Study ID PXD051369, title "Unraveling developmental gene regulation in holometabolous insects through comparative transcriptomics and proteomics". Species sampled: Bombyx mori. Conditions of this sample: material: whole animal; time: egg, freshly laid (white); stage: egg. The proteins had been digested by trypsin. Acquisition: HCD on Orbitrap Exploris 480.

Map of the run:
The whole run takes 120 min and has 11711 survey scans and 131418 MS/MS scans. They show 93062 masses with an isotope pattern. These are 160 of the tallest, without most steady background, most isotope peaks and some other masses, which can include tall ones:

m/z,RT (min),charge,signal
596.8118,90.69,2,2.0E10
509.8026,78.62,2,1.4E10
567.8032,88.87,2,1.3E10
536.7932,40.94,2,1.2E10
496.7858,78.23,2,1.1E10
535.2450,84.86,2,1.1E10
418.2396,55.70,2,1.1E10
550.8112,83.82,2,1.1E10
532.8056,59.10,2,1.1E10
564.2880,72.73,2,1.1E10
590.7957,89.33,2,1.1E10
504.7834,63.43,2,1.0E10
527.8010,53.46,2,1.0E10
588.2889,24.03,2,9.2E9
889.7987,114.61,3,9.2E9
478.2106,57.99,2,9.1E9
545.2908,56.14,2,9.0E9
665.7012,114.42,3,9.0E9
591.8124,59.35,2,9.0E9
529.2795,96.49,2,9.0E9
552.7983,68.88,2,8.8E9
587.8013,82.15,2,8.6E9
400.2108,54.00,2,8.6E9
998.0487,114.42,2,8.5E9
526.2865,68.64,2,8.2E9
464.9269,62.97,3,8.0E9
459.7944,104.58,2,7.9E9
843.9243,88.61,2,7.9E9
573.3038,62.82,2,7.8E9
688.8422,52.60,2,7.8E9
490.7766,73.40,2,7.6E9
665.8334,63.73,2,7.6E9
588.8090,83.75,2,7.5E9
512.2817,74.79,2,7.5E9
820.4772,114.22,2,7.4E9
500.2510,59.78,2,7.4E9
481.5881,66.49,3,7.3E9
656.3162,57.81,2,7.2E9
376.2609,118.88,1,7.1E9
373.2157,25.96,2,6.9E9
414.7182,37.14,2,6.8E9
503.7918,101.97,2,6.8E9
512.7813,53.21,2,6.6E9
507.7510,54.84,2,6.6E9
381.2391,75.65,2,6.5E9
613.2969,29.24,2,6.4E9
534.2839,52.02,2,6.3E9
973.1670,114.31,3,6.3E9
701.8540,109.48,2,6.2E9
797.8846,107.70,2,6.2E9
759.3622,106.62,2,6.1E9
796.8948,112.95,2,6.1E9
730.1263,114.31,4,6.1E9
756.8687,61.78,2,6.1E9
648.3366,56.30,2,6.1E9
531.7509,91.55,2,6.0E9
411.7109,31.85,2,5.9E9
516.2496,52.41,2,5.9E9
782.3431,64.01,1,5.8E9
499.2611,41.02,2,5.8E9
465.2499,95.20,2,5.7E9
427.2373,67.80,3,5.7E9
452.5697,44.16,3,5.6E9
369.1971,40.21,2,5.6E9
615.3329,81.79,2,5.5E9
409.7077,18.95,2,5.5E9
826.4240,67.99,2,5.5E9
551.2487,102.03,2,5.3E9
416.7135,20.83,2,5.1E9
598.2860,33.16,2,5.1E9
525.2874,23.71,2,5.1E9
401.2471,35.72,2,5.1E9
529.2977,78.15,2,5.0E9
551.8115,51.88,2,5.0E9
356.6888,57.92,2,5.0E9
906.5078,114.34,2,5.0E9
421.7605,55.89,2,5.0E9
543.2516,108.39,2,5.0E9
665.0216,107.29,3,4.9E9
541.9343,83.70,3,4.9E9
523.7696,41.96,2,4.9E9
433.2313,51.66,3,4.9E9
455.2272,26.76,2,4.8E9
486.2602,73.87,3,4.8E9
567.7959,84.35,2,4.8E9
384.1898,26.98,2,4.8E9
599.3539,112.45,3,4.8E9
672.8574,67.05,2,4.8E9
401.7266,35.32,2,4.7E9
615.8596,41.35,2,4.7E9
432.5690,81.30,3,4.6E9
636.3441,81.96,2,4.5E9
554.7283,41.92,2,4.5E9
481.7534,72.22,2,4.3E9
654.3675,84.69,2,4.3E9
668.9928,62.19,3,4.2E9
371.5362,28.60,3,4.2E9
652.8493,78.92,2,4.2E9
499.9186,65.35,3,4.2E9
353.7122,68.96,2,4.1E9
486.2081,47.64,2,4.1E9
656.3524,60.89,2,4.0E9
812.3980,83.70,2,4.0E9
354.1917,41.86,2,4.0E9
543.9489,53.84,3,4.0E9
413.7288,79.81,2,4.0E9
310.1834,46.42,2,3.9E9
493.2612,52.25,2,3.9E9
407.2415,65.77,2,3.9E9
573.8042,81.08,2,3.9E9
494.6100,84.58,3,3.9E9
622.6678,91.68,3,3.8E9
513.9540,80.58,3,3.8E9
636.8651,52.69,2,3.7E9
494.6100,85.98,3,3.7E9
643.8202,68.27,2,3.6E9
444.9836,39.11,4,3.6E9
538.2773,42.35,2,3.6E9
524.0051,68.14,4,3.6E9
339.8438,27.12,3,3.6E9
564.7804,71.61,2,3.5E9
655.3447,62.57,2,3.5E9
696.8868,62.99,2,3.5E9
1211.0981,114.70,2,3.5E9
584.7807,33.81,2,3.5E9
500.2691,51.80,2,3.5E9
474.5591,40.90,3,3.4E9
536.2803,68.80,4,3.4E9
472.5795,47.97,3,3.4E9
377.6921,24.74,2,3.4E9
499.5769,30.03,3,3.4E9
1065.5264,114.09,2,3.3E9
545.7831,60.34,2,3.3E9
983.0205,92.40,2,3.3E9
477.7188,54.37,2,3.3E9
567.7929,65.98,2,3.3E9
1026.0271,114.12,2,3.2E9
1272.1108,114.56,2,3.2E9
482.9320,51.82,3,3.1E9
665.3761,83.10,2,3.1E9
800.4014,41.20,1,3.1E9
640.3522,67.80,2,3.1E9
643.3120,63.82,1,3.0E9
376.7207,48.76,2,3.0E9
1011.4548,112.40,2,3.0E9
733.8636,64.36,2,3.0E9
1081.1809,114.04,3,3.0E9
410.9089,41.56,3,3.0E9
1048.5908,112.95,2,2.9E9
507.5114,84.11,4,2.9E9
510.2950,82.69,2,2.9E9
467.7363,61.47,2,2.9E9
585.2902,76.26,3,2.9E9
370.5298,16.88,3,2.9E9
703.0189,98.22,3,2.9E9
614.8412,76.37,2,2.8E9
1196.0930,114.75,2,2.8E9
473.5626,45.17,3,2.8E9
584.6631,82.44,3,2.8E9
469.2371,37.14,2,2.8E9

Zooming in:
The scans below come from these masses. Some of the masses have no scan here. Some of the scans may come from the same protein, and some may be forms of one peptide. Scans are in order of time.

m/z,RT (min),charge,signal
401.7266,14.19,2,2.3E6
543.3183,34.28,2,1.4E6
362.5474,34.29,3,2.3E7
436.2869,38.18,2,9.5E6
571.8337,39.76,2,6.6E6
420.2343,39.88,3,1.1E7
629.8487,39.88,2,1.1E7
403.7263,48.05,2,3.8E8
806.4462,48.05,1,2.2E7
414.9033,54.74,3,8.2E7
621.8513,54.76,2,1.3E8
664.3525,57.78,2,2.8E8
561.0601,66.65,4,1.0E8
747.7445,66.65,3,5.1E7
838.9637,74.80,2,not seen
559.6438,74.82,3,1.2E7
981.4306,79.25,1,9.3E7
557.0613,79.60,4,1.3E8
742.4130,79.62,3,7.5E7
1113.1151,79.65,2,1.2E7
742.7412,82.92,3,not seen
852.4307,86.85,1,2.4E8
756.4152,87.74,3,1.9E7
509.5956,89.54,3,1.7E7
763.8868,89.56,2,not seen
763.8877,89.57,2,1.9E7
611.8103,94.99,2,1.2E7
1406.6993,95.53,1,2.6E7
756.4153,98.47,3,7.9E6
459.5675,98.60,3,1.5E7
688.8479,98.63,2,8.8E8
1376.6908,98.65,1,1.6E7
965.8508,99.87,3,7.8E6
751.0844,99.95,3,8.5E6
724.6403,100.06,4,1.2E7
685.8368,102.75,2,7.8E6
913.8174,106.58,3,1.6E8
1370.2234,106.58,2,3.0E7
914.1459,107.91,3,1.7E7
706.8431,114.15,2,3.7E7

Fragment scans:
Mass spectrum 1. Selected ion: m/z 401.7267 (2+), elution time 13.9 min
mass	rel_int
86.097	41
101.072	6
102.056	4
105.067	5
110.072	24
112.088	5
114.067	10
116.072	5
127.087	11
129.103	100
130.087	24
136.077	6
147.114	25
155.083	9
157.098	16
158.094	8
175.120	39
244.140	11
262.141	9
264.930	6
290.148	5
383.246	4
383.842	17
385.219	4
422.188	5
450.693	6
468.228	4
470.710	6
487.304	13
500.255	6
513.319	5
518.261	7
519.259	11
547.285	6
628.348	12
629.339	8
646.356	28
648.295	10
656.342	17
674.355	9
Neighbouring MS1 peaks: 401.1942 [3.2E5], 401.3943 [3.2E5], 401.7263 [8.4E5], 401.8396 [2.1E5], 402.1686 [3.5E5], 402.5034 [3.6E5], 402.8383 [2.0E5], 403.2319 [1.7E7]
Best hit: GVVREDK
Estimated probability: 0.95
Marked peaks: [(102.056, "imm. E"), (112.088, "imm. R-NH3"), (129.103, "a2+"), (130.087, "y1-NH3+"), (147.114, "y1+"), (157.098, "b2+"), (262.141, "y2+"), (385.219, "int(VRE)"), (547.285, "y4+"), (628.348, "y5-H2O+"), (646.356, "y5+"), (656.342, "b6+")]

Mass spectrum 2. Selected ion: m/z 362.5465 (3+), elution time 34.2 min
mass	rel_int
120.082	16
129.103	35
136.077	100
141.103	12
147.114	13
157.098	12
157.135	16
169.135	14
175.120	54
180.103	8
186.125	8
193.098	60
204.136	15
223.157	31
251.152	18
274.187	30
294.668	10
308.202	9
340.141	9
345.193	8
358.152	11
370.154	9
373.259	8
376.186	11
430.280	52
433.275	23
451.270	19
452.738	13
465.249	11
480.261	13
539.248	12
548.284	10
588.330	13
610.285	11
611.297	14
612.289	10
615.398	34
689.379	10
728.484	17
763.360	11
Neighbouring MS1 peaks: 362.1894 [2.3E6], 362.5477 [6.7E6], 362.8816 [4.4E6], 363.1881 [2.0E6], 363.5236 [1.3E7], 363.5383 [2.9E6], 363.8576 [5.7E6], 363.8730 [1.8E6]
Best hit: GYHIK[+57.0215]GVVR
Estimated probability: 0.90
Marked peaks: [(129.103, "int(GV-CO)"), (136.077, "imm. Y"), (157.098, "int(GV)"), (175.120, "y1+"), (193.098, "a2+"), (223.157, "int(HI-CO)"), (251.152, "int(HI)"), (274.187, "y2+"), (308.202, "y5++"), (340.141, "b3-H2O+"), (358.152, "b3+"), (373.259, "y3+"), (430.280, "y4+"), (433.275, "y7++"), (615.398, "y5+"), (728.484, "y6+")]

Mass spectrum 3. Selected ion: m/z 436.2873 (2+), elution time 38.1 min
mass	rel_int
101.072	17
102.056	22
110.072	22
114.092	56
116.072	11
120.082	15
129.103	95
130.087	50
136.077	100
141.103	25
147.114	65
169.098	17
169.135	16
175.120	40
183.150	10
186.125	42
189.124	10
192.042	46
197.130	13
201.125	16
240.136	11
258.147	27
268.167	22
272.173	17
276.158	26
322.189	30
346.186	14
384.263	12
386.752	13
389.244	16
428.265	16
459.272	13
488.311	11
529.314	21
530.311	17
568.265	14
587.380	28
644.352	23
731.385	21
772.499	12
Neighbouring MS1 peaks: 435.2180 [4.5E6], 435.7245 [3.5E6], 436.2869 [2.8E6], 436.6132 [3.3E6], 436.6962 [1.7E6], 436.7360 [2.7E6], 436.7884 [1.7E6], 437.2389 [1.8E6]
Best hit: VK[+57.0215]VVLEK
Estimated probability: 0.90
Marked peaks: [(102.056, "imm. E"), (129.103, "y1-H2O+"), (130.087, "y1-NH3+"), (147.114, "y1+"), (258.147, "y2-H2O+"), (268.167, "b2-NH3+"), (276.158, "y2+"), (384.263, "b3+"), (386.752, "y6++"), (389.244, "y3+"), (488.311, "y4+"), (587.380, "y5+"), (772.499, "y6+")]

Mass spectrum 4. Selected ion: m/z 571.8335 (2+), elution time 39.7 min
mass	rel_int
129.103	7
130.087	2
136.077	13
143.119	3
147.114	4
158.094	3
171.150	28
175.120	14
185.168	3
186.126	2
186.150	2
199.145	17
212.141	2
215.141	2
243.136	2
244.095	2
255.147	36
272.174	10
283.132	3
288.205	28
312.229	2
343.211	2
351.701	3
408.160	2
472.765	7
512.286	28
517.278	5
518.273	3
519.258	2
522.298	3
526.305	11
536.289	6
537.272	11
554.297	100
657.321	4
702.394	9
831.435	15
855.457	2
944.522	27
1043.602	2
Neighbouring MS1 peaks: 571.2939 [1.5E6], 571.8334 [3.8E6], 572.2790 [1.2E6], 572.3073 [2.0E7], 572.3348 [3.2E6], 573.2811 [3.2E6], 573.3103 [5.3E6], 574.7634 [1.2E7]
Best hit: VVLEK[+57.0215]NDLR
Estimated probability: 0.75
Marked peaks: [(158.094, "y1-NH3+"), (171.150, "a2+"), (175.120, "y1+"), (199.145, "b2+"), (288.205, "y2+"), (312.229, "b3+"), (351.701, "y5++"), (472.765, "y7++"), (517.278, "y4+"), (522.298, "y8++"), (702.394, "y5+"), (831.435, "y6+"), (855.457, "b7+"), (944.522, "y7+"), (1043.602, "y8+")]

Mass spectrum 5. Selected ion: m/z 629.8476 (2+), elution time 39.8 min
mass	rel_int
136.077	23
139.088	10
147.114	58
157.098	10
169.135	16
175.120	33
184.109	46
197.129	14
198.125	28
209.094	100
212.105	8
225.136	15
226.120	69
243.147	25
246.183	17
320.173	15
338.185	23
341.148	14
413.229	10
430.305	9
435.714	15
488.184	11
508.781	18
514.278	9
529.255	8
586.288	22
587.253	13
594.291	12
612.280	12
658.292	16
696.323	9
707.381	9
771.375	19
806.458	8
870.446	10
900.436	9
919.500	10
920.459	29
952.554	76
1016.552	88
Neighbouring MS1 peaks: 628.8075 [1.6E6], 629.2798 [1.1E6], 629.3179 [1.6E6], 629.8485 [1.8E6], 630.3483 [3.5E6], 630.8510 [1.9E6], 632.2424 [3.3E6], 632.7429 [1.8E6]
Best hit: NKPNEM[+15.9949]VALVK
Estimated probability: 0.99
Marked peaks: [(147.114, "y1+"), (225.136, "b2-H2O+"), (226.120, "b2-NH3+"), (243.147, "b2+"), (246.183, "y2+"), (341.148, "int(PNE)"), (430.305, "y4+"), (488.184, "int(PNEM[+15.9949])"), (508.781, "y9++"), (587.253, "int(PNEM[+15.9949]V)"), (658.292, "int(PNEM[+15.9949]VA)"), (900.436, "b8+"), (919.500, "y8+"), (952.554, "y9-CH4SO+"), (1016.552, "y9+")]

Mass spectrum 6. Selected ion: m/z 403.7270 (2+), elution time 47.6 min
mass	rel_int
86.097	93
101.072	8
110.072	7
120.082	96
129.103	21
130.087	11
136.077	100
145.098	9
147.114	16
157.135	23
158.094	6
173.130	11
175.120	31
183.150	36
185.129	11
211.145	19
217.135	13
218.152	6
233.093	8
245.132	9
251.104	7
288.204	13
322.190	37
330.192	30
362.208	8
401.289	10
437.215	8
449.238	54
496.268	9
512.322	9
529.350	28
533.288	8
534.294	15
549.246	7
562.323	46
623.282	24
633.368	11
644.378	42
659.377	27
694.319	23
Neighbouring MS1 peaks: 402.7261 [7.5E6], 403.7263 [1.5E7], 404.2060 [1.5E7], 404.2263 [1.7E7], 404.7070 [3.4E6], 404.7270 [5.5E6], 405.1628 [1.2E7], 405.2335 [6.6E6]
Best hit: FPLSGSAK
Estimated probability: 0.99
Marked peaks: [(86.097, "imm. L/I"), (120.082, "imm. F"), (129.103, "y1-H2O+"), (130.087, "y1-NH3+"), (147.114, "y1+"), (183.150, "int(PL-CO)"), (211.145, "int(PL)"), (217.135, "a2+"), (218.152, "y2+"), (245.132, "b2+"), (330.192, "y7++"), (362.208, "y4+"), (449.238, "y5+"), (562.323, "y6+"), (659.377, "y7+")]

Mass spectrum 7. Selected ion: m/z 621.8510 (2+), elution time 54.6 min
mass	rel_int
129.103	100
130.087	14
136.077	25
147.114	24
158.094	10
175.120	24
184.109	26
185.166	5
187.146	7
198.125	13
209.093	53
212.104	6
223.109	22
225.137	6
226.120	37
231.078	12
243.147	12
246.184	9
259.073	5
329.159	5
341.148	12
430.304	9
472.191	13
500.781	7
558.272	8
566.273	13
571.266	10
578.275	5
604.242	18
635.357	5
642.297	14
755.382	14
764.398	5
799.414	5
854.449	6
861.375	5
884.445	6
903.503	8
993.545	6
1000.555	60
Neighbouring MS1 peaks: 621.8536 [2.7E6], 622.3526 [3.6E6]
Against scan 5, the neutral mass is about 15.99 Da lighter. The peaks in common include that scan's b2+, y1+, y2+ and y4+. Moved by the same mass, divided by the ion's charge: scan 5's b8+ to 884.445, y8+ to 903.503, y9+ to 1000.555, y9++ to 500.781.
Best hit: NKPNEMVALVK
Estimated probability: 0.99
Marked peaks: [(129.103, "y1-H2O+"), (130.087, "y1-NH3+"), (147.114, "y1+"), (225.137, "b2-H2O+"), (226.120, "b2-NH3+"), (243.147, "b2+"), (246.184, "y2+"), (341.148, "int(PNE)"), (430.304, "y4+"), (472.191, "int(PNEM)"), (500.781, "y9++"), (642.297, "int(PNEMVA)"), (884.445, "b8+"), (903.503, "y8+"), (1000.555, "y9+")]

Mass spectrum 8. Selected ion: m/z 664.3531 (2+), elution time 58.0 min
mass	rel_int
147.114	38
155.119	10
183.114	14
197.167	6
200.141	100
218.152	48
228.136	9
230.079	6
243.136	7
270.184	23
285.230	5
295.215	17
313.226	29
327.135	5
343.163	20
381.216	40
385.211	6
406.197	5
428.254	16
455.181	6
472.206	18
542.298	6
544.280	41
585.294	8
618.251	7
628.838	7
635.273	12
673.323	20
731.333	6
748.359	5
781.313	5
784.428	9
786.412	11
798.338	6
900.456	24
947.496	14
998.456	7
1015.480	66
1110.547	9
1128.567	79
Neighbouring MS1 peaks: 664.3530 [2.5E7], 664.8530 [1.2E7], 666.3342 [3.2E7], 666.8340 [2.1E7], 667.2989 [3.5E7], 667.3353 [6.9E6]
Best hit: AKIDNLEYYAK
Estimated probability: 0.99
Marked peaks: [(147.114, "y1+"), (183.114, "b2-NH3+"), (200.141, "b2+"), (218.152, "y2+"), (228.136, "int(NL)"), (230.079, "int(DN)"), (243.136, "int(LE)"), (285.230, "a3+"), (295.215, "b3-H2O+"), (313.226, "b3+"), (327.135, "int(YY)"), (343.163, "int(IDN)"), (381.216, "y3+"), (406.197, "int(LEY)"), (428.254, "b4+"), (472.206, "int(DNLE)"), (542.298, "b5+"), (544.280, "y4+"), (628.838, "y10++"), (673.323, "y5+"), (784.428, "b7+"), (786.412, "y6+"), (900.456, "y7+"), (947.496, "b8+"), (998.456, "y8-NH3+"), (1015.480, "y8+"), (1110.547, "b9+"), (1128.567, "y9+")]

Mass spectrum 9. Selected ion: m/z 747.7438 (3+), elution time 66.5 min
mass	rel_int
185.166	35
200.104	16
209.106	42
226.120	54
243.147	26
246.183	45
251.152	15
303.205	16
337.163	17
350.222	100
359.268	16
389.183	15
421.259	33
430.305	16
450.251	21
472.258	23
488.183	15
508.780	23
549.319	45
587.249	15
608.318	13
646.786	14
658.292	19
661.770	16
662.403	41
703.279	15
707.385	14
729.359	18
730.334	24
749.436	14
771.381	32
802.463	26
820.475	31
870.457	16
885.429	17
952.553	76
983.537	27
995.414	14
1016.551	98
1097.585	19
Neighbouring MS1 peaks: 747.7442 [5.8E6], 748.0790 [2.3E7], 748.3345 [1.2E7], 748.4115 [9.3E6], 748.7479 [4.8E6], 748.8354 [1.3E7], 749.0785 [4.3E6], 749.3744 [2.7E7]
Against scan 5, this peptide measures about 982.53 Da heavier. The peaks in common include scan 5's y2+, y4+, y9+ and y9++.
Best hit: VLHAQISAYNKPNEM[+15.9949]VALVK
Estimated probability: 0.99
Marked peaks: [(185.166, "a2+"), (200.104, "int(AQ)"), (209.106, "int(HA)"), (243.147, "int(NK)"), (246.183, "y2+"), (251.152, "int(LH)"), (337.163, "int(HAQ)"), (350.222, "b3+"), (359.268, "y3+"), (421.259, "b4+"), (430.305, "y4+"), (450.251, "int(LHAQ)"), (488.183, "int(PNEM[+15.9949])"), (508.780, "y9++"), (549.319, "b5+"), (658.292, "int(PNEM[+15.9949]VA)"), (662.403, "b6+"), (749.436, "b7+"), (802.463, "b8-H2O+"), (820.475, "b8+"), (952.553, "y9-CH4SO+"), (983.537, "b9+"), (1016.551, "y9+"), (1097.585, "b10+")]

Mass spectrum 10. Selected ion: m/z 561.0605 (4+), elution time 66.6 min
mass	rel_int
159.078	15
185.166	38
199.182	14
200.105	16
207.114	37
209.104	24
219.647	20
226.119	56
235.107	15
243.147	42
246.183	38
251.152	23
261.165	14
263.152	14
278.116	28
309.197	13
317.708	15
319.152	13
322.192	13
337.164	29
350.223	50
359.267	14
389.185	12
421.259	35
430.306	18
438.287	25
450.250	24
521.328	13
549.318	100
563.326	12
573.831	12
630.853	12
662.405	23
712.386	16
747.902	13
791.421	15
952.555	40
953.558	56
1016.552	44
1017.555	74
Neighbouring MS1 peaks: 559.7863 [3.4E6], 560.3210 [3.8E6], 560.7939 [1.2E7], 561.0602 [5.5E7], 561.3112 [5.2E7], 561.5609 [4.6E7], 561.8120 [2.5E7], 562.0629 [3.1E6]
The same neutral mass as scan 9, at another charge and at about the same time. Shared peaks include scan 9's b3+, b4+, b5+, b6+, y2+, y3+, y4+ and y9+.
Best hit: VLHAQISAYNKPNEM[+15.9949]VALVK
Estimated probability: 0.90
Marked peaks: [(185.166, "a2+"), (246.183, "y2+"), (322.192, "int(LHA)"), (337.164, "int(HAQ)"), (350.223, "b3+"), (359.267, "y3+"), (421.259, "b4+"), (430.306, "y4+"), (450.250, "int(LHAQ)"), (549.318, "b5+"), (662.405, "b6+"), (952.555, "y9-CH4SO+"), (1016.552, "y9+")]

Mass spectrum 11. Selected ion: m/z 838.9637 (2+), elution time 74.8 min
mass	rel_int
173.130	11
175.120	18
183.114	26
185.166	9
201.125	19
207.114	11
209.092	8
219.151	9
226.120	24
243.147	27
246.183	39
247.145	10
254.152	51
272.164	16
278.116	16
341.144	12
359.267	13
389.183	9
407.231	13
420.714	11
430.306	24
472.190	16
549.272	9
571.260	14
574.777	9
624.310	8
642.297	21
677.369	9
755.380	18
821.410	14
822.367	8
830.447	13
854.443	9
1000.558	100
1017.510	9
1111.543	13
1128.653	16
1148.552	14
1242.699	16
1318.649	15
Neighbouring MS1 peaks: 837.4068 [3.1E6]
Against scan 7, the neutral mass is about 434.23 Da heavier. Shared peaks include scan 7's y2+, y4+ and y9+. Moved by the same mass: scan 7's b2+ to 677.369 (b6+ here), b8+ to 1318.649 (b12+ here).
Best hit: ISAYNKPNEMVALVK
Estimated probability: 0.99
Marked peaks: [(173.130, "a2+"), (183.114, "b2-H2O+"), (201.125, "b2+"), (243.147, "int(NK)"), (246.183, "y2+"), (254.152, "b3-H2O+"), (272.164, "b3+"), (278.116, "int(YN)"), (359.267, "y3+"), (430.306, "y4+"), (472.190, "int(PNEM)"), (549.272, "b5+"), (571.260, "int(PNEMV)"), (574.777, "b10++"), (624.310, "b11++"), (642.297, "int(PNEMVA)"), (677.369, "b6+"), (830.447, "precursor-NH3++"), (1000.558, "y9+"), (1017.510, "b9+"), (1128.653, "y10+"), (1148.552, "b10+"), (1242.699, "y11+"), (1318.649, "b12+")]

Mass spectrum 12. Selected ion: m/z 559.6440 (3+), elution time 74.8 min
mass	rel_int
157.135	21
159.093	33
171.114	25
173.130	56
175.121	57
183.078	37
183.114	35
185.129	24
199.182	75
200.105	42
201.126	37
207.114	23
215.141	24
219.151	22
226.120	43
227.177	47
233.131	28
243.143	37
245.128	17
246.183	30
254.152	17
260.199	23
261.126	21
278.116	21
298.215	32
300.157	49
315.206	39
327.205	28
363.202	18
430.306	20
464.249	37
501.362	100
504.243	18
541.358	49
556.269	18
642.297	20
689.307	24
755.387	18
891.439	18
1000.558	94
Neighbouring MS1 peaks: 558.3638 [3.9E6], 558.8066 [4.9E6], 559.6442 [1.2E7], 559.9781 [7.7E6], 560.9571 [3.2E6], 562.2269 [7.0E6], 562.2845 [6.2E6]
The same neutral mass as scan 11, at another charge and at about the same time. Shared peaks include that scan's b2+, y2+, y4+ and y9+.
Best hit: ISAYNKPNEMVALVK
Estimated probability: 0.60
Marked peaks: [(173.130, "a2+"), (183.114, "b2-H2O+"), (201.126, "b2+"), (246.183, "y2+"), (254.152, "b3-H2O+"), (430.306, "y4+"), (1000.558, "y9+")]

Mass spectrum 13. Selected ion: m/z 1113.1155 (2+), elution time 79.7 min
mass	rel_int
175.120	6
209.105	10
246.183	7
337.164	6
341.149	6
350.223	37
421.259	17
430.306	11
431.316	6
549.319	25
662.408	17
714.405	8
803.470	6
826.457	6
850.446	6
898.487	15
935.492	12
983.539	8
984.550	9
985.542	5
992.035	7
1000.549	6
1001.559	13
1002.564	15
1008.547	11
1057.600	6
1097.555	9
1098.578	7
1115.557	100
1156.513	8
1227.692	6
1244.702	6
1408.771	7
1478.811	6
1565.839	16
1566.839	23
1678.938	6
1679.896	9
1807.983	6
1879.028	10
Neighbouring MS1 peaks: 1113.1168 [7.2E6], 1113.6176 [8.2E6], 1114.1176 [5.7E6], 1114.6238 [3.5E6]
Relative to scan 9, the neutral mass is about 15.99 Da lighter. Recurring here: that scan's b3+, b4+, b5+, b6+, b9+, y2+ and y4+. Shifted by that mass: that scan's y9+ to 1000.549.
Best hit: VLHAQISAYNKPNEMVALVK
Estimated probability: 0.90
Marked peaks: [(246.183, "y2+"), (337.164, "int(HAQ)"), (341.149, "int(PNE)"), (350.223, "b3+"), (421.259, "b4+"), (430.306, "y4+"), (549.319, "b5+"), (662.408, "b6+"), (983.539, "b9+"), (984.550, "b9+ M+1"), (1000.549, "y9+")]

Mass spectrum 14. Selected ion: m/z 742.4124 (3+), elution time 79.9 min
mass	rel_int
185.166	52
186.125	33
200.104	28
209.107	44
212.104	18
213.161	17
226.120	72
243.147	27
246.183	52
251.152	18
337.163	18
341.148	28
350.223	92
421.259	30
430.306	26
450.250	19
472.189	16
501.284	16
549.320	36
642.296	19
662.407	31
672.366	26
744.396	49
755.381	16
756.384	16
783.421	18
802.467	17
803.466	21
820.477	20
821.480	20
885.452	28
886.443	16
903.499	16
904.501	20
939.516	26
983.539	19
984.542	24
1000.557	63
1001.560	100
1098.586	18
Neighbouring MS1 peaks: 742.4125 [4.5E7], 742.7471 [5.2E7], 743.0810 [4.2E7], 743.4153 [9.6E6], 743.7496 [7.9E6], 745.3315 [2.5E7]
The same neutral mass as scan 13, at another charge and at about the same time. Shared peaks include that scan's b3+, b4+, b5+, b6+, b9+, y2+, y4+ and y9+.
Best hit: VLHAQISAYNKPNEMVALVK
Estimated probability: 0.99
Marked peaks: [(185.166, "a2+"), (213.161, "b2+"), (246.183, "y2+"), (337.163, "int(HAQ)"), (341.148, "int(PNE)"), (350.223, "b3+"), (421.259, "b4+"), (430.306, "y4+"), (450.250, "int(LHAQ)"), (472.189, "int(PNEM)"), (549.320, "b5+"), (642.296, "int(PNEMVA)"), (662.407, "b6+"), (783.421, "b14++"), (802.467, "b8-H2O+"), (820.477, "b8+"), (821.480, "b8+ M+1"), (903.499, "y8+"), (983.539, "b9+"), (984.542, "b9+ M+1"), (1000.557, "y9+")]

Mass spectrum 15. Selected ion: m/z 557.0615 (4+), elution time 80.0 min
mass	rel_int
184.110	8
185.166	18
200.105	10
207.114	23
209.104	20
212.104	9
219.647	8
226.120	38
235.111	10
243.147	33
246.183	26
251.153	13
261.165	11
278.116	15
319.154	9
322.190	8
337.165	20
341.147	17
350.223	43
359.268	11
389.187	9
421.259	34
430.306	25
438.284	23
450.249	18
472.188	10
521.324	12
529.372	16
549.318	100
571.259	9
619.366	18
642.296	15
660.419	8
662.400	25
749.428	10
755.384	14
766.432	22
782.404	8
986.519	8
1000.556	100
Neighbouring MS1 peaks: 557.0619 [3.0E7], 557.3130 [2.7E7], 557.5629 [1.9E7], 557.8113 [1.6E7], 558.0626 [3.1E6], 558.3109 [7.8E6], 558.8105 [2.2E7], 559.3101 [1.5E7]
The same neutral mass as scan 13, at another charge and at about the same time. The peaks in common include that scan's b3+, b4+, b5+, b6+, y2+, y4+ and y9+.
Best hit: VLHAQISAYNKPNEMVALVK
Estimated probability: 0.99
Marked peaks: [(184.110, "int(PN-CO)"), (185.166, "a2+"), (200.105, "int(AQ)"), (207.114, "int(AY-CO)"), (209.104, "int(HA)"), (212.104, "int(PN)"), (235.111, "int(AY)"), (243.147, "int(NK)"), (246.183, "y2+"), (251.153, "int(LH)"), (278.116, "int(YN)"), (322.190, "int(LHA)"), (337.165, "int(HAQ)"), (341.147, "int(PNE)"), (350.223, "b3+"), (359.268, "y3+"), (421.259, "b4+"), (430.306, "y4+"), (450.249, "int(LHAQ)"), (472.188, "int(PNEM)"), (521.324, "a5+"), (529.372, "y5+"), (549.318, "b5+"), (571.259, "int(PNEMV)"), (642.296, "int(PNEMVA)"), (660.419, "y6+"), (662.400, "b6+"), (749.428, "b7+"), (1000.556, "y9+")]

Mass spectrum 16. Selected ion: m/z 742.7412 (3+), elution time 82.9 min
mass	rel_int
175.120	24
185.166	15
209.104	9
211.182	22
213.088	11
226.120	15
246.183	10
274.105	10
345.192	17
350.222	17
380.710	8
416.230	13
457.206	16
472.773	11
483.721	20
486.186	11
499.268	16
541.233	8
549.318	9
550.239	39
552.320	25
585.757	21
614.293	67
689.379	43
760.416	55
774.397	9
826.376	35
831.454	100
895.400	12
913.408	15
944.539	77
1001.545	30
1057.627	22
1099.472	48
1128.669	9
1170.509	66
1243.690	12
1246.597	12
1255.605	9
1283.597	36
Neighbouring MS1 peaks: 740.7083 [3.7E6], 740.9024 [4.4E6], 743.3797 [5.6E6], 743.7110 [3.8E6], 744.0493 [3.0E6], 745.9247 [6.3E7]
Against scan 15, the neutral mass is about 0.98 Da heavier. Shared peaks include that scan's b3+, b5+ and y2+. Shifted by that mass: scan 15's y9+ to 1001.545.
Best hit: VLHAQISAYNKPN[+0.9840]EMVALVK
Estimated probability: 0.55
Marked peaks: [(185.166, "a2+"), (246.183, "y2+"), (350.222, "b3+"), (549.318, "b5+"), (774.397, "y14-NH3++"), (1001.545, "y9+"), (1243.690, "y11+")]

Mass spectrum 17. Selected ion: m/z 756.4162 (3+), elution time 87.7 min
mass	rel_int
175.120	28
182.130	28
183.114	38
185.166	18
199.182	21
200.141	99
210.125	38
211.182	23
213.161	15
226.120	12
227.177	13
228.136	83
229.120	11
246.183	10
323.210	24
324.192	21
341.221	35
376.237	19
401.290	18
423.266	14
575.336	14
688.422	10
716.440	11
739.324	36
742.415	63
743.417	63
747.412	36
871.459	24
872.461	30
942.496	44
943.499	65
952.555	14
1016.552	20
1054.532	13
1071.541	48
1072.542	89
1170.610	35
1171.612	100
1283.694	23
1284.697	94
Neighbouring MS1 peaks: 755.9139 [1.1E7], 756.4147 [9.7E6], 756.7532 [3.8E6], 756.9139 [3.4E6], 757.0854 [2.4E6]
Best hit: no reliable match

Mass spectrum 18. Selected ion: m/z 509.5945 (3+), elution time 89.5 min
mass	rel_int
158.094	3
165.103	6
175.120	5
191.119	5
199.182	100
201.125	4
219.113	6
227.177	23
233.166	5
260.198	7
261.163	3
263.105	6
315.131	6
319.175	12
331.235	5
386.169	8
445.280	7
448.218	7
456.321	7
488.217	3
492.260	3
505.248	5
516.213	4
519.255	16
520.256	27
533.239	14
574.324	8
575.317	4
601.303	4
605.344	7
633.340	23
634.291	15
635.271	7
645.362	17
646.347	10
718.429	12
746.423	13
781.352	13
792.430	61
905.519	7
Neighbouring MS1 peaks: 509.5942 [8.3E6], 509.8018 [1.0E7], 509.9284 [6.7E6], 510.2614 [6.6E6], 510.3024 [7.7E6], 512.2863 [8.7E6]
Best hit: RSFELLFDAEGSR
Estimated probability: 0.99
Marked peaks: [(158.094, "y1-NH3+"), (175.120, "y1+"), (319.175, "y3+"), (448.218, "y4+"), (492.260, "a4+"), (519.255, "y5+"), (520.256, "b4+"), (605.344, "a5+"), (633.340, "b5+"), (718.429, "a6+"), (746.423, "b6+"), (781.352, "y7+")]
Looks chimeric with: LIFAENAIK/2 at m/z 509.80, with b2+ 227.177, y2+ 260.198, y3+ 331.235, b4+ 445.280, b5+ 574.324, y6+ 645.362, y7+ 792.430, y8+ 905.519

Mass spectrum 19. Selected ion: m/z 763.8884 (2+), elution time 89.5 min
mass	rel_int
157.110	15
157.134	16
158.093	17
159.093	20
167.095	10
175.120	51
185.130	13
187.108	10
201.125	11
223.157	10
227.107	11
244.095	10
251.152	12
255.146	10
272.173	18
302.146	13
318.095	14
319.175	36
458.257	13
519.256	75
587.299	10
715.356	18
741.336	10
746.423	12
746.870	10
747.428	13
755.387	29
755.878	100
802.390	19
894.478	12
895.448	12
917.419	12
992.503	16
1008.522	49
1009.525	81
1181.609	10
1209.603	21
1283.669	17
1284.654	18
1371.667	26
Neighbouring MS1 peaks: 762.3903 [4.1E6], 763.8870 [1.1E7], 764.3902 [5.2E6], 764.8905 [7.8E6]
The same neutral mass as scan 18, in a different charge state and at about the same time. The peaks in common include scan 18's b6+, y1+, y3+ and y5+.
Best hit: RSFELLFDAEGSR
Estimated probability: 0.90
Marked peaks: [(157.110, "y1-H2O+"), (158.093, "y1-NH3+"), (175.120, "y1+"), (302.146, "y3-NH3+"), (319.175, "y3+"), (519.256, "y5+"), (746.423, "b6+"), (1008.522, "b8+")]

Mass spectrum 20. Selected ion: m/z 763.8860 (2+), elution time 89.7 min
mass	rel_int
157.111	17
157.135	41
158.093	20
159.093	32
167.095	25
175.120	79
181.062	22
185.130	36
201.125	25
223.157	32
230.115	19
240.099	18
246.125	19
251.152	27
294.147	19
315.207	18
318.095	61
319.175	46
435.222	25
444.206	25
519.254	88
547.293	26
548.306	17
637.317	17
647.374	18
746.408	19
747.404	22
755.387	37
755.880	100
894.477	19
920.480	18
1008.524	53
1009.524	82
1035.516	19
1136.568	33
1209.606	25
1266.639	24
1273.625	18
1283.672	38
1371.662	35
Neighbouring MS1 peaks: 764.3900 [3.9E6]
Same neutral mass as scan 18, at another charge and at about the same time. The peaks in common include scan 18's y1+, y3+ and y5+.
Best hit: RSFELLFDAEGSR
Estimated probability: 0.90
Marked peaks: [(157.111, "y1-H2O+"), (158.093, "y1-NH3+"), (175.120, "y1+"), (319.175, "y3+"), (519.254, "y5+"), (1008.524, "b8+"), (1136.568, "y10+")]

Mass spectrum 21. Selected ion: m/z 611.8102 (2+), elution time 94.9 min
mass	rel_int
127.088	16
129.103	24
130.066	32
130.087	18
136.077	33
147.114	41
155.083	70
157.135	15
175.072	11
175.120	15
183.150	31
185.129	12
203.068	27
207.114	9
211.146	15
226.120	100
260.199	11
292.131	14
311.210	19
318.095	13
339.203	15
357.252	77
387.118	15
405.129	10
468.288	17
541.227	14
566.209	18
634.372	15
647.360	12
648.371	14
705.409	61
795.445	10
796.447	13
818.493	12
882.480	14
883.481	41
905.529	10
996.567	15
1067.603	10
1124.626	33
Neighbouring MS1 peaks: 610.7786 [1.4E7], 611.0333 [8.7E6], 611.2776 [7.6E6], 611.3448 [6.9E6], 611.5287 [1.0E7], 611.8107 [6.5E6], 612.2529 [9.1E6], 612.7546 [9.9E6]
Best hit: SDDSIAQFLAR
Estimated probability: 0.99
Marked peaks: [(175.072, "a2+"), (175.120, "y1+"), (203.068, "b2+"), (318.095, "b3+"), (387.118, "b4-H2O+"), (405.129, "b4+"), (634.372, "y5+"), (705.409, "y6+"), (818.493, "y7+"), (905.529, "y8+")]

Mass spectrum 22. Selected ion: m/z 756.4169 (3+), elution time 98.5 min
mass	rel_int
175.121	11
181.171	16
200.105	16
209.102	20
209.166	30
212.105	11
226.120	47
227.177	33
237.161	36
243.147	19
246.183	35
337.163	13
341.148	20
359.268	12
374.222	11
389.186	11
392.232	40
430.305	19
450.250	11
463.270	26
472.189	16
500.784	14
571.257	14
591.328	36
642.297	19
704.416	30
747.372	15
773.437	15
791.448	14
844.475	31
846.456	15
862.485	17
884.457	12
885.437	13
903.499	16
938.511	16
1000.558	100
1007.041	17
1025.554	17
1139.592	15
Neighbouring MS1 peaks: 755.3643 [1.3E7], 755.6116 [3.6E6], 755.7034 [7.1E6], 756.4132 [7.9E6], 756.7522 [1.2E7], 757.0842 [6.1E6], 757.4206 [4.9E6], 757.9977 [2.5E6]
Against scan 15, the neutral mass is about 42.01 Da heavier. Shared peaks include scan 15's y2+, y3+, y4+ and y9+. Moved by the same mass: that scan's b3+ to 392.232, b4+ to 463.270, b5+ to 591.328, b6+ to 704.416, b7+ to 791.448.
Best hit: [+42.0106]-VLHAQISAYNKPNEMVALVK
Estimated probability: 0.90
Marked peaks: [(200.105, "int(AQ)"), (212.105, "int(PN)"), (227.177, "a2+"), (237.161, "b2-H2O+"), (243.147, "int(NK)"), (246.183, "y2+"), (337.163, "int(HAQ)"), (341.148, "int(PNE)"), (359.268, "y3+"), (374.222, "b3-H2O+"), (392.232, "b3+"), (430.305, "y4+"), (450.250, "int(LHAQ)"), (463.270, "b4+"), (472.189, "int(PNEM)"), (500.784, "y9++"), (571.257, "int(PNEMV)"), (591.328, "b5+"), (642.297, "int(PNEMVA)"), (704.416, "b6+"), (773.437, "b7-H2O+"), (791.448, "b7+"), (844.475, "b8-H2O+"), (862.485, "b8+"), (903.499, "y8+"), (938.511, "y17++"), (1000.558, "y9+"), (1007.041, "y18++"), (1025.554, "b9+"), (1139.592, "b10+")]

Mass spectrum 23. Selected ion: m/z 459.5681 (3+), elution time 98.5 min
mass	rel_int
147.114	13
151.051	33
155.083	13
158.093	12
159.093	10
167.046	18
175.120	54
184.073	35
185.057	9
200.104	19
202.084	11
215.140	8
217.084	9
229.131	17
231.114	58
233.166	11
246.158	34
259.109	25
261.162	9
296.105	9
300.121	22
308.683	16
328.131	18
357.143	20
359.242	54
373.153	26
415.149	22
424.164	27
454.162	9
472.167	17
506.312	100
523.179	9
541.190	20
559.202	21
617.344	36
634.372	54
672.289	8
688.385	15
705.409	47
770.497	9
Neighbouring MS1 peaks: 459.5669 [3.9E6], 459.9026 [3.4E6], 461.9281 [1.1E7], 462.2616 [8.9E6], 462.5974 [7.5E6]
Against scan 21, the neutral mass is about 154.08 Da heavier. The peaks in common include that scan's y1+, y5+ and y6+. Moved by the same mass: that scan's b2+ to 357.143 (b4+ here), b3+ to 472.167 (b5+ here), b4+ to 559.202 (b6+ here).
Best hit: GPSDDSIAQFLAR
Estimated probability: 0.99
Marked peaks: [(155.083, "b2+"), (158.093, "y1-NH3+"), (175.120, "y1+"), (200.104, "int(AQ)"), (229.131, "y2-NH3+"), (233.166, "int(FL-CO)"), (246.158, "y2+"), (261.162, "int(FL)"), (300.121, "int(PSD)"), (357.143, "b4+"), (359.242, "y3+"), (415.149, "int(PSDD)"), (454.162, "b5-H2O+"), (472.167, "b5+"), (506.312, "y4+"), (541.190, "b6-H2O+"), (559.202, "b6+"), (617.344, "y5-NH3+"), (634.372, "y5+"), (672.289, "b7+"), (688.385, "y6-NH3+"), (705.409, "y6+")]

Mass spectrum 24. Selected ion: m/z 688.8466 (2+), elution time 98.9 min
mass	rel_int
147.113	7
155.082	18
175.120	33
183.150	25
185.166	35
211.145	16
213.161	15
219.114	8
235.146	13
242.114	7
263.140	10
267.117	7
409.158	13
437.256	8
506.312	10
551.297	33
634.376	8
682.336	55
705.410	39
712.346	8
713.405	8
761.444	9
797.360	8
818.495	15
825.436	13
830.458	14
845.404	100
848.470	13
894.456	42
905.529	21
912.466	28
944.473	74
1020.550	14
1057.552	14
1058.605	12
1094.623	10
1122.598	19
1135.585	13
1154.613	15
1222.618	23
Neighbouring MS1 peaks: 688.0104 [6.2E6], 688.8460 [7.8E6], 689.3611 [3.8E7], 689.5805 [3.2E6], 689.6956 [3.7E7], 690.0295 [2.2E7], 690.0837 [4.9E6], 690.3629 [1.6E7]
Same neutral mass as scan 23, at another charge and at about the same time. Shared peaks include that scan's b2+, y1+, y4+, y5+ and y6+.
Best hit: GPSDDSIAQFLAR
Estimated probability: 0.99
Marked peaks: [(155.082, "b2+"), (175.120, "y1+"), (242.114, "b3+"), (506.312, "y4+"), (634.376, "y5+"), (705.410, "y6+"), (818.495, "y7+"), (905.529, "y8+"), (1020.550, "y9+"), (1135.585, "y10+"), (1222.618, "y11+")]

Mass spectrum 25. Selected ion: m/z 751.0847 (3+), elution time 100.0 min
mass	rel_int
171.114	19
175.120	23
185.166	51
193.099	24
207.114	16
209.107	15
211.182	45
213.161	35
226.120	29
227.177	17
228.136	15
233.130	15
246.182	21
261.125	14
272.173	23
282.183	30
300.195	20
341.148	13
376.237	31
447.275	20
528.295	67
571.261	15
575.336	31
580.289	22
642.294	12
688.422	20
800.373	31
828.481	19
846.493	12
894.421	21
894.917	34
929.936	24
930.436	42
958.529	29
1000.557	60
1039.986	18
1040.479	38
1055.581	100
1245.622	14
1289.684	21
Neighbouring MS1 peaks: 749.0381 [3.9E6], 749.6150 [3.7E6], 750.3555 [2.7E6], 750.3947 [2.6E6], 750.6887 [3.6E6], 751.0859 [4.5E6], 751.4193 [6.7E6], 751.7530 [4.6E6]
Best hit: [+26.0157]-VLHAQISAYNKPNEMVALVK
Estimated probability: 0.35
Marked peaks: [(211.182, "a2+"), (246.182, "y2+"), (341.148, "int(PNE)"), (376.237, "b3+"), (447.275, "b4+"), (571.261, "int(PNEMV)"), (575.336, "b5+"), (642.294, "int(PNEMVA)"), (688.422, "b6+"), (828.481, "b8-H2O+"), (846.493, "b8+"), (1000.557, "y9+")]

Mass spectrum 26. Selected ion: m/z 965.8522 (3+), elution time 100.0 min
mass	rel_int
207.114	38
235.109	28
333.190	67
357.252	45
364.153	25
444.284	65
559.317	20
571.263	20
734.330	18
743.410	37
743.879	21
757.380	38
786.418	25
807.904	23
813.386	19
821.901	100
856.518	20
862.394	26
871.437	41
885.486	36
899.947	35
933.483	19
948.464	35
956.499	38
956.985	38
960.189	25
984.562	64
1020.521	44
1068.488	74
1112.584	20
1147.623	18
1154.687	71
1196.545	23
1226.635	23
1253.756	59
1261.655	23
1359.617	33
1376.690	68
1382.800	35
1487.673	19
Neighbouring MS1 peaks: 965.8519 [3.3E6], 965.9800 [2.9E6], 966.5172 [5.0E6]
Best hit: RTQLTGEVVYNDHEVGLQIALDSPIK
Estimated probability: 0.99
Marked peaks: [(357.252, "y3+"), (444.284, "y4+"), (559.317, "y5+"), (757.380, "b13++"), (786.418, "b7+"), (813.386, "b14-NH3++"), (821.901, "b14++"), (856.518, "y8+"), (871.437, "b15++"), (885.486, "b8+"), (899.947, "b16++"), (956.499, "b17++"), (984.562, "b9+"), (1020.521, "b18++"), (1112.584, "b20++"), (1147.623, "b10+"), (1154.687, "y11+"), (1226.635, "b22++"), (1253.756, "y12+"), (1261.655, "b11+"), (1376.690, "b12+"), (1382.800, "y13+")]

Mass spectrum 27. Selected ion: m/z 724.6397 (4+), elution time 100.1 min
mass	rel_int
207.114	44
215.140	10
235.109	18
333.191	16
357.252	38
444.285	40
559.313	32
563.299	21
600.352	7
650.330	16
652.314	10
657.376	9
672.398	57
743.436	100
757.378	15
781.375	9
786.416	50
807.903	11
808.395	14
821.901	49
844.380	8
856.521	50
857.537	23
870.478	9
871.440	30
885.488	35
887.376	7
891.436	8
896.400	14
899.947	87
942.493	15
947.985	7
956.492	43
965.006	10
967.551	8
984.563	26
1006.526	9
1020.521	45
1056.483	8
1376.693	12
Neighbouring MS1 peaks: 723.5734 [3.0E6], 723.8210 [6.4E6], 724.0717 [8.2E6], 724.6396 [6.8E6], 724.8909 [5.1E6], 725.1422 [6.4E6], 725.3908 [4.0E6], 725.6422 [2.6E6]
Same neutral mass as scan 26, at another charge and at about the same time. The peaks in common include that scan's b15++, b16++, b17++, b18++, y3+, y4+, y5+ and y8+.
Best hit: RTQLTGEVVYNDHEVGLQIALDSPIK
Estimated probability: 0.99
Marked peaks: [(215.140, "int(LT)"), (357.252, "y3+"), (444.285, "y4+"), (559.313, "y5+"), (600.352, "b5+"), (657.376, "b6+"), (672.398, "y6+"), (743.436, "y7+"), (757.378, "b13++"), (786.416, "b7+"), (821.901, "b14++"), (856.521, "y8+"), (871.440, "b15++"), (885.488, "b8+"), (891.436, "b16-NH3++"), (899.947, "b16++"), (947.985, "b17-NH3++"), (956.492, "b17++"), (967.551, "y9-NH3+"), (984.563, "b9+"), (1020.521, "b18++"), (1376.693, "b12+")]

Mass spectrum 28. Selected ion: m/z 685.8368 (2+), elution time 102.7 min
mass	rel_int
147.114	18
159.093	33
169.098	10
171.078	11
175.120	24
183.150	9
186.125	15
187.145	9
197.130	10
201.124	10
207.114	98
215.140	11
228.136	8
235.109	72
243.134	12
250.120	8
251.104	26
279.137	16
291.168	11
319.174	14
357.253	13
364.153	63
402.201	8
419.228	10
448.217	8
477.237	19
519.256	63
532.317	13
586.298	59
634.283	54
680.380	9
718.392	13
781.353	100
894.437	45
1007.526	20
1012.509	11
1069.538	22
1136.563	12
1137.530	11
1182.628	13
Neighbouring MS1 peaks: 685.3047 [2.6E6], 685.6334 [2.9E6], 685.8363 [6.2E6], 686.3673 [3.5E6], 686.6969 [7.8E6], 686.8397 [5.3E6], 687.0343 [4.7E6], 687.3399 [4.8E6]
Against scan 20, the neutral mass is about 156.10 Da lighter. The peaks in common include scan 20's y1+, y3+, y5+ and y10+.
Best hit: SFELLFDAEGSR
Estimated probability: 0.99
Marked peaks: [(175.120, "y1+"), (207.114, "a2+"), (215.140, "int(EL-CO)"), (235.109, "b2+"), (243.134, "int(EL)"), (319.174, "y3+"), (364.153, "b3+"), (448.217, "y4+"), (477.237, "b4+"), (519.256, "y5+"), (634.283, "y6+"), (781.353, "y7+"), (894.437, "y8+"), (1007.526, "y9+"), (1136.563, "y10+")]

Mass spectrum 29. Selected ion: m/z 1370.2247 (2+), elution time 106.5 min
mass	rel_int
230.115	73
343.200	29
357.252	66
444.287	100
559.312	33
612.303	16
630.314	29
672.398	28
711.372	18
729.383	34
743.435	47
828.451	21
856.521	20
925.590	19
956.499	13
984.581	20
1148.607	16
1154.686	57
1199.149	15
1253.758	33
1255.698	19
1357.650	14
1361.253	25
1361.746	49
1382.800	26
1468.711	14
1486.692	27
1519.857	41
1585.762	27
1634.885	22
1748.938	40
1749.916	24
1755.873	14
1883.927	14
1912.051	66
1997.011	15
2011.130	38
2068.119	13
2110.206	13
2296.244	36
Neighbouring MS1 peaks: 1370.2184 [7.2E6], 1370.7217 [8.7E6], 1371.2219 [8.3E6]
Relative to scan 27, the neutral mass is about 156.09 Da lighter. Shared peaks include that scan's y3+, y4+, y5+, y6+, y7+ and y8+. Shifted by that mass: that scan's b7+ to 630.314 (b6+ here), b8+ to 729.383 (b7+ here), b9+ to 828.451 (b8+ here).
Best hit: TQLTGEVVYNDHEVGLQIALDSPIK
Estimated probability: 0.99
Marked peaks: [(230.115, "b2+"), (343.200, "b3+"), (357.252, "y3+"), (444.287, "y4+"), (559.312, "y5+"), (612.303, "b6-H2O+"), (630.314, "b6+"), (672.398, "y6+"), (711.372, "b7-H2O+"), (729.383, "b7+"), (743.435, "y7+"), (828.451, "b8+"), (856.521, "y8+"), (956.499, "y17++"), (984.581, "y9+"), (1148.607, "y21++"), (1154.686, "y11+"), (1253.758, "y12+"), (1357.650, "b12+"), (1382.800, "y13+"), (1486.692, "b13+"), (1519.857, "y14+"), (1585.762, "b14+"), (1634.885, "y15+"), (1748.938, "y16+"), (1755.873, "b16+"), (1883.927, "b17+"), (1997.011, "b18+")]

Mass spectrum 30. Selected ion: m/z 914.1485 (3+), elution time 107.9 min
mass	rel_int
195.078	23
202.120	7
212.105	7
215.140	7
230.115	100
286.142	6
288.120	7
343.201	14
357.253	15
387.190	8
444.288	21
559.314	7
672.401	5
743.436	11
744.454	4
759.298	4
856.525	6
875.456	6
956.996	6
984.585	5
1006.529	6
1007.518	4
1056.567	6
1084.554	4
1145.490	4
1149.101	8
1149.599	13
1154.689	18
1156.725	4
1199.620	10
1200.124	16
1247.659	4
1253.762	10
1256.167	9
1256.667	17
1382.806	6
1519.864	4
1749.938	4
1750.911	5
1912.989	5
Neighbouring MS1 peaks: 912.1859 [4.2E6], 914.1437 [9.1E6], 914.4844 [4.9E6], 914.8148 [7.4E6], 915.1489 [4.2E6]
Relative to scan 29, this peptide measures about 0.99 Da heavier. Shared peaks include scan 29's y6+, y7+, y8+, y9+, y11+, y12+, y13+ and y14+. Shifted by that mass, divided by the ion's charge: scan 29's y16+ to 1749.938, y17++ to 956.996, y21++ to 1149.101.
Best hit: TQLTGEVVYN[+0.9840]DHEVGLQIALDSPIK
Estimated probability: 0.95
Marked peaks: [(202.120, "a2+"), (212.105, "b2-H2O+"), (215.140, "int(LT)"), (230.115, "b2+"), (286.142, "int(GEV)"), (288.120, "int(TGE)"), (343.201, "b3+"), (357.253, "y3+"), (387.190, "int(TGEV)"), (444.288, "y4+"), (559.314, "y5+"), (672.401, "y6+"), (743.436, "y7+"), (856.525, "y8+"), (875.456, "y16++"), (956.996, "y17++"), (984.585, "y9+"), (1006.529, "y18++"), (1149.101, "y21++"), (1149.599, "y21++ M+1"), (1154.689, "y11+"), (1199.620, "y22++"), (1200.124, "y22++ M+1"), (1247.659, "y23-NH3++"), (1253.762, "y12+"), (1256.167, "y23++"), (1256.667, "y23++ M+1"), (1382.806, "y13+"), (1519.864, "y14+"), (1749.938, "y16+"), (1912.989, "y17+")]

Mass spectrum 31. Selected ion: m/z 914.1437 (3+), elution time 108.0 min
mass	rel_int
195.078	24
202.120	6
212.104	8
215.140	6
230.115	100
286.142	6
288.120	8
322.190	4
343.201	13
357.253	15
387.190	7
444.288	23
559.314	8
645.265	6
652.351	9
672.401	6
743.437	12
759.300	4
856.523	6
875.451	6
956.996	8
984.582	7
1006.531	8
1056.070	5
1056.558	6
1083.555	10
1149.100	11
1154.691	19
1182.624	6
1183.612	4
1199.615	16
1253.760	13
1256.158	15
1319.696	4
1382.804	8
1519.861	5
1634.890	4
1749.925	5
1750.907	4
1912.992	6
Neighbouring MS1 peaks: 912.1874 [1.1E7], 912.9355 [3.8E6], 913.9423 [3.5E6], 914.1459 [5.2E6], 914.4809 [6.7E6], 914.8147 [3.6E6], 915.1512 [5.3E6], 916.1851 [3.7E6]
The same precursor as scan 30 and at about the same time. Shared peaks include that scan's y14+, y16+, y17+, y17++, y18++, y21++, y22++ and y23++.
Best hit: TQLTGEVVYN[+0.9840]DHEVGLQIALDSPIK
Estimated probability: 0.98
Marked peaks: [(202.120, "a2+"), (212.104, "b2-H2O+"), (215.140, "int(LT)"), (230.115, "b2+"), (286.142, "int(GEV)"), (288.120, "int(TGE)"), (343.201, "b3+"), (357.253, "y3+"), (387.190, "int(TGEV)"), (444.288, "y4+"), (559.314, "y5+"), (672.401, "y6+"), (743.437, "y7+"), (856.523, "y8+"), (956.996, "y17++"), (984.582, "y9+"), (1006.531, "y18++"), (1056.070, "y19++"), (1149.100, "y21++"), (1154.691, "y11+"), (1199.615, "y22++"), (1253.760, "y12+"), (1256.158, "y23++"), (1382.804, "y13+"), (1519.861, "y14+"), (1634.890, "y15+"), (1749.925, "y16+"), (1912.992, "y17+")]

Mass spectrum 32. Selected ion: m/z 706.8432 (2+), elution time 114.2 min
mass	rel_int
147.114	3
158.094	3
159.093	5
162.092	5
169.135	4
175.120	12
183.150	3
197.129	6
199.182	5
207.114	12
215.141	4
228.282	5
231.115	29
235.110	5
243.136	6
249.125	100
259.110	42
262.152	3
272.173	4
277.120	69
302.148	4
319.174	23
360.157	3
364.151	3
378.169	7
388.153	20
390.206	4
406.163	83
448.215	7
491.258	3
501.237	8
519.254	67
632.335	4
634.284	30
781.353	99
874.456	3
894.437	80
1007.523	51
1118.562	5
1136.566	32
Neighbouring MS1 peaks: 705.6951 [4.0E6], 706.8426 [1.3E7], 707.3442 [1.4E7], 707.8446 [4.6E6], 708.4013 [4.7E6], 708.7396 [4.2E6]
Relative to scan 28, this peptide measures about 42.01 Da heavier. The peaks in common include that scan's y1+, y3+, y4+, y6+, y7+, y9+ and y10+. Moved by the same mass: that scan's b2+ to 277.120, b3+ to 406.163, b4+ to 519.254.
Best hit: [+42.0106]-SFELLFDAEGSR
Estimated probability: 0.85
Marked peaks: [(158.094, "y1-NH3+"), (175.120, "y1+"), (215.141, "int(EL-CO)"), (243.136, "int(EL)"), (249.125, "a2+"), (259.110, "b2-H2O+"), (262.152, "y2+"), (277.120, "b2+"), (302.148, "y3-NH3+"), (319.174, "y3+"), (378.169, "a3+"), (388.153, "b3-H2O+"), (390.206, "int(FEL)"), (406.163, "b3+"), (448.215, "y4+"), (501.237, "b4-H2O+"), (519.254, "b4+"), (632.335, "b5+"), (634.284, "y6+"), (781.353, "y7+"), (894.437, "b7+"), (1007.523, "y9+"), (1118.562, "y10-H2O+"), (1136.566, "y10+")]

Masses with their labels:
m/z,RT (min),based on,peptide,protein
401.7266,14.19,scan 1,GVVREDK,Apolipophorins (A0A8R2AKU9)
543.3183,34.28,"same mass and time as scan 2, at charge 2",GYHIK[+57.0215]GVVR,Apolipophorins (A0A8R2AKU9)
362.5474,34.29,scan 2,GYHIK[+57.0215]GVVR,Apolipophorins (A0A8R2AKU9)
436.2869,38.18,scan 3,VK[+57.0215]VVLEK,Apolipophorins (A0A8R2AKU9)
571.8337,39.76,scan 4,VVLEK[+57.0215]NDLR (uncertain),"Apolipophorins (A0A8R2AKU9), if the peptide is right"
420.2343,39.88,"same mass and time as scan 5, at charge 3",NKPNEM[+15.9949]VALVK,Apolipophorins (A0A8R2AKU9)
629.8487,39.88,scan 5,NKPNEM[+15.9949]VALVK,Apolipophorins (A0A8R2AKU9)
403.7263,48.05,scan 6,FPLSGSAK,Apolipophorins (A0A8R2AKU9)
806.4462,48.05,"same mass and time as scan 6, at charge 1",FPLSGSAK,Apolipophorins (A0A8R2AKU9)
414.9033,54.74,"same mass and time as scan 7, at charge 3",NKPNEMVALVK,Apolipophorins (A0A8R2AKU9)
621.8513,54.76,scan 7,NKPNEMVALVK,Apolipophorins (A0A8R2AKU9)
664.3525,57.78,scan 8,AKIDNLEYYAK,Apolipophorins (A0A8R2AKU9)
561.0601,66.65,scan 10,VLHAQISAYNKPNEM[+15.9949]VALVK,Apolipophorins (A0A8R2AKU9)
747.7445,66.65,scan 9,VLHAQISAYNKPNEM[+15.9949]VALVK,Apolipophorins (A0A8R2AKU9)
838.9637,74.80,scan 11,ISAYNKPNEMVALVK,Apolipophorins (A0A8R2AKU9)
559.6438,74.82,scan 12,ISAYNKPNEMVALVK (uncertain),"Apolipophorins (A0A8R2AKU9), if the peptide is right"
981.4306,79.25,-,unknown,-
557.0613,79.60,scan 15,VLHAQISAYNKPNEMVALVK,Apolipophorins (A0A8R2AKU9)
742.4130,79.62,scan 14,VLHAQISAYNKPNEMVALVK,Apolipophorins (A0A8R2AKU9)
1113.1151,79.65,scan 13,VLHAQISAYNKPNEMVALVK,Apolipophorins (A0A8R2AKU9)
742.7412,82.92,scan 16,VLHAQISAYNKPN[+0.9840]EMVALVK (uncertain),"Apolipophorins (A0A8R2AKU9), if the peptide is right"
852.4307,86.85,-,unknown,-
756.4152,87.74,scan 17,unknown,-
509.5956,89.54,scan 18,RSFELLFDAEGSR,Apolipophorins (A0A8R2AKU9)
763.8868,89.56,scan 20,RSFELLFDAEGSR,Apolipophorins (A0A8R2AKU9)
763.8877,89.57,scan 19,RSFELLFDAEGSR,Apolipophorins (A0A8R2AKU9)
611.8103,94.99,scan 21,SDDSIAQFLAR,Apolipophorins (A0A8R2AKU9)
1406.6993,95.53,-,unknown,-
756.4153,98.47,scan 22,[+42.0106]-VLHAQISAYNKPNEMVALVK,Apolipophorins (A0A8R2AKU9)
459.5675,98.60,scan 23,GPSDDSIAQFLAR,Apolipophorins (A0A8R2AKU9)
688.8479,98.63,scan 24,GPSDDSIAQFLAR,Apolipophorins (A0A8R2AKU9)
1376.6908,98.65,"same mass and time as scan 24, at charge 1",GPSDDSIAQFLAR,Apolipophorins (A0A8R2AKU9)
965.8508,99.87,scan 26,RTQLTGEVVYNDHEVGLQIALDSPIK,Apolipophorins (A0A8R2AKU9)
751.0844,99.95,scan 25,[+26.0157]-VLHAQISAYNKPNEMVALVK (only a guess),"Apolipophorins (A0A8R2AKU9), if the peptide is right"
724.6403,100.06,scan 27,RTQLTGEVVYNDHEVGLQIALDSPIK,Apolipophorins (A0A8R2AKU9)
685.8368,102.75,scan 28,SFELLFDAEGSR,Apolipophorins (A0A8R2AKU9)
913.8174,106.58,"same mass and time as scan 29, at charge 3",TQLTGEVVYNDHEVGLQIALDSPIK,Apolipophorins (A0A8R2AKU9)
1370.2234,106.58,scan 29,TQLTGEVVYNDHEVGLQIALDSPIK,Apolipophorins (A0A8R2AKU9)
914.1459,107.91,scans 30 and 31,TQLTGEVVYN[+0.9840]DHEVGLQIALDSPIK,Apolipophorins (A0A8R2AKU9)
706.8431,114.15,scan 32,[+42.0106]-SFELLFDAEGSR,Apolipophorins (A0A8R2AKU9)

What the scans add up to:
- Scans 1, 2, 3, 5, 6, 7, 8, 9, 10, 11, 13, 14, 15, 18, 19, 20, 21, 22, 23, 24, 26, 27, 28, 29, 30, 31 and 32: 14 peptides of Apolipophorins (A0A8R2AKU9). These scans cover residues 966-993, 998-1009, 1014-1026 and 1029-1085 of its 3314 residues. Scans 4, 12, 16 and 25 may belong here too.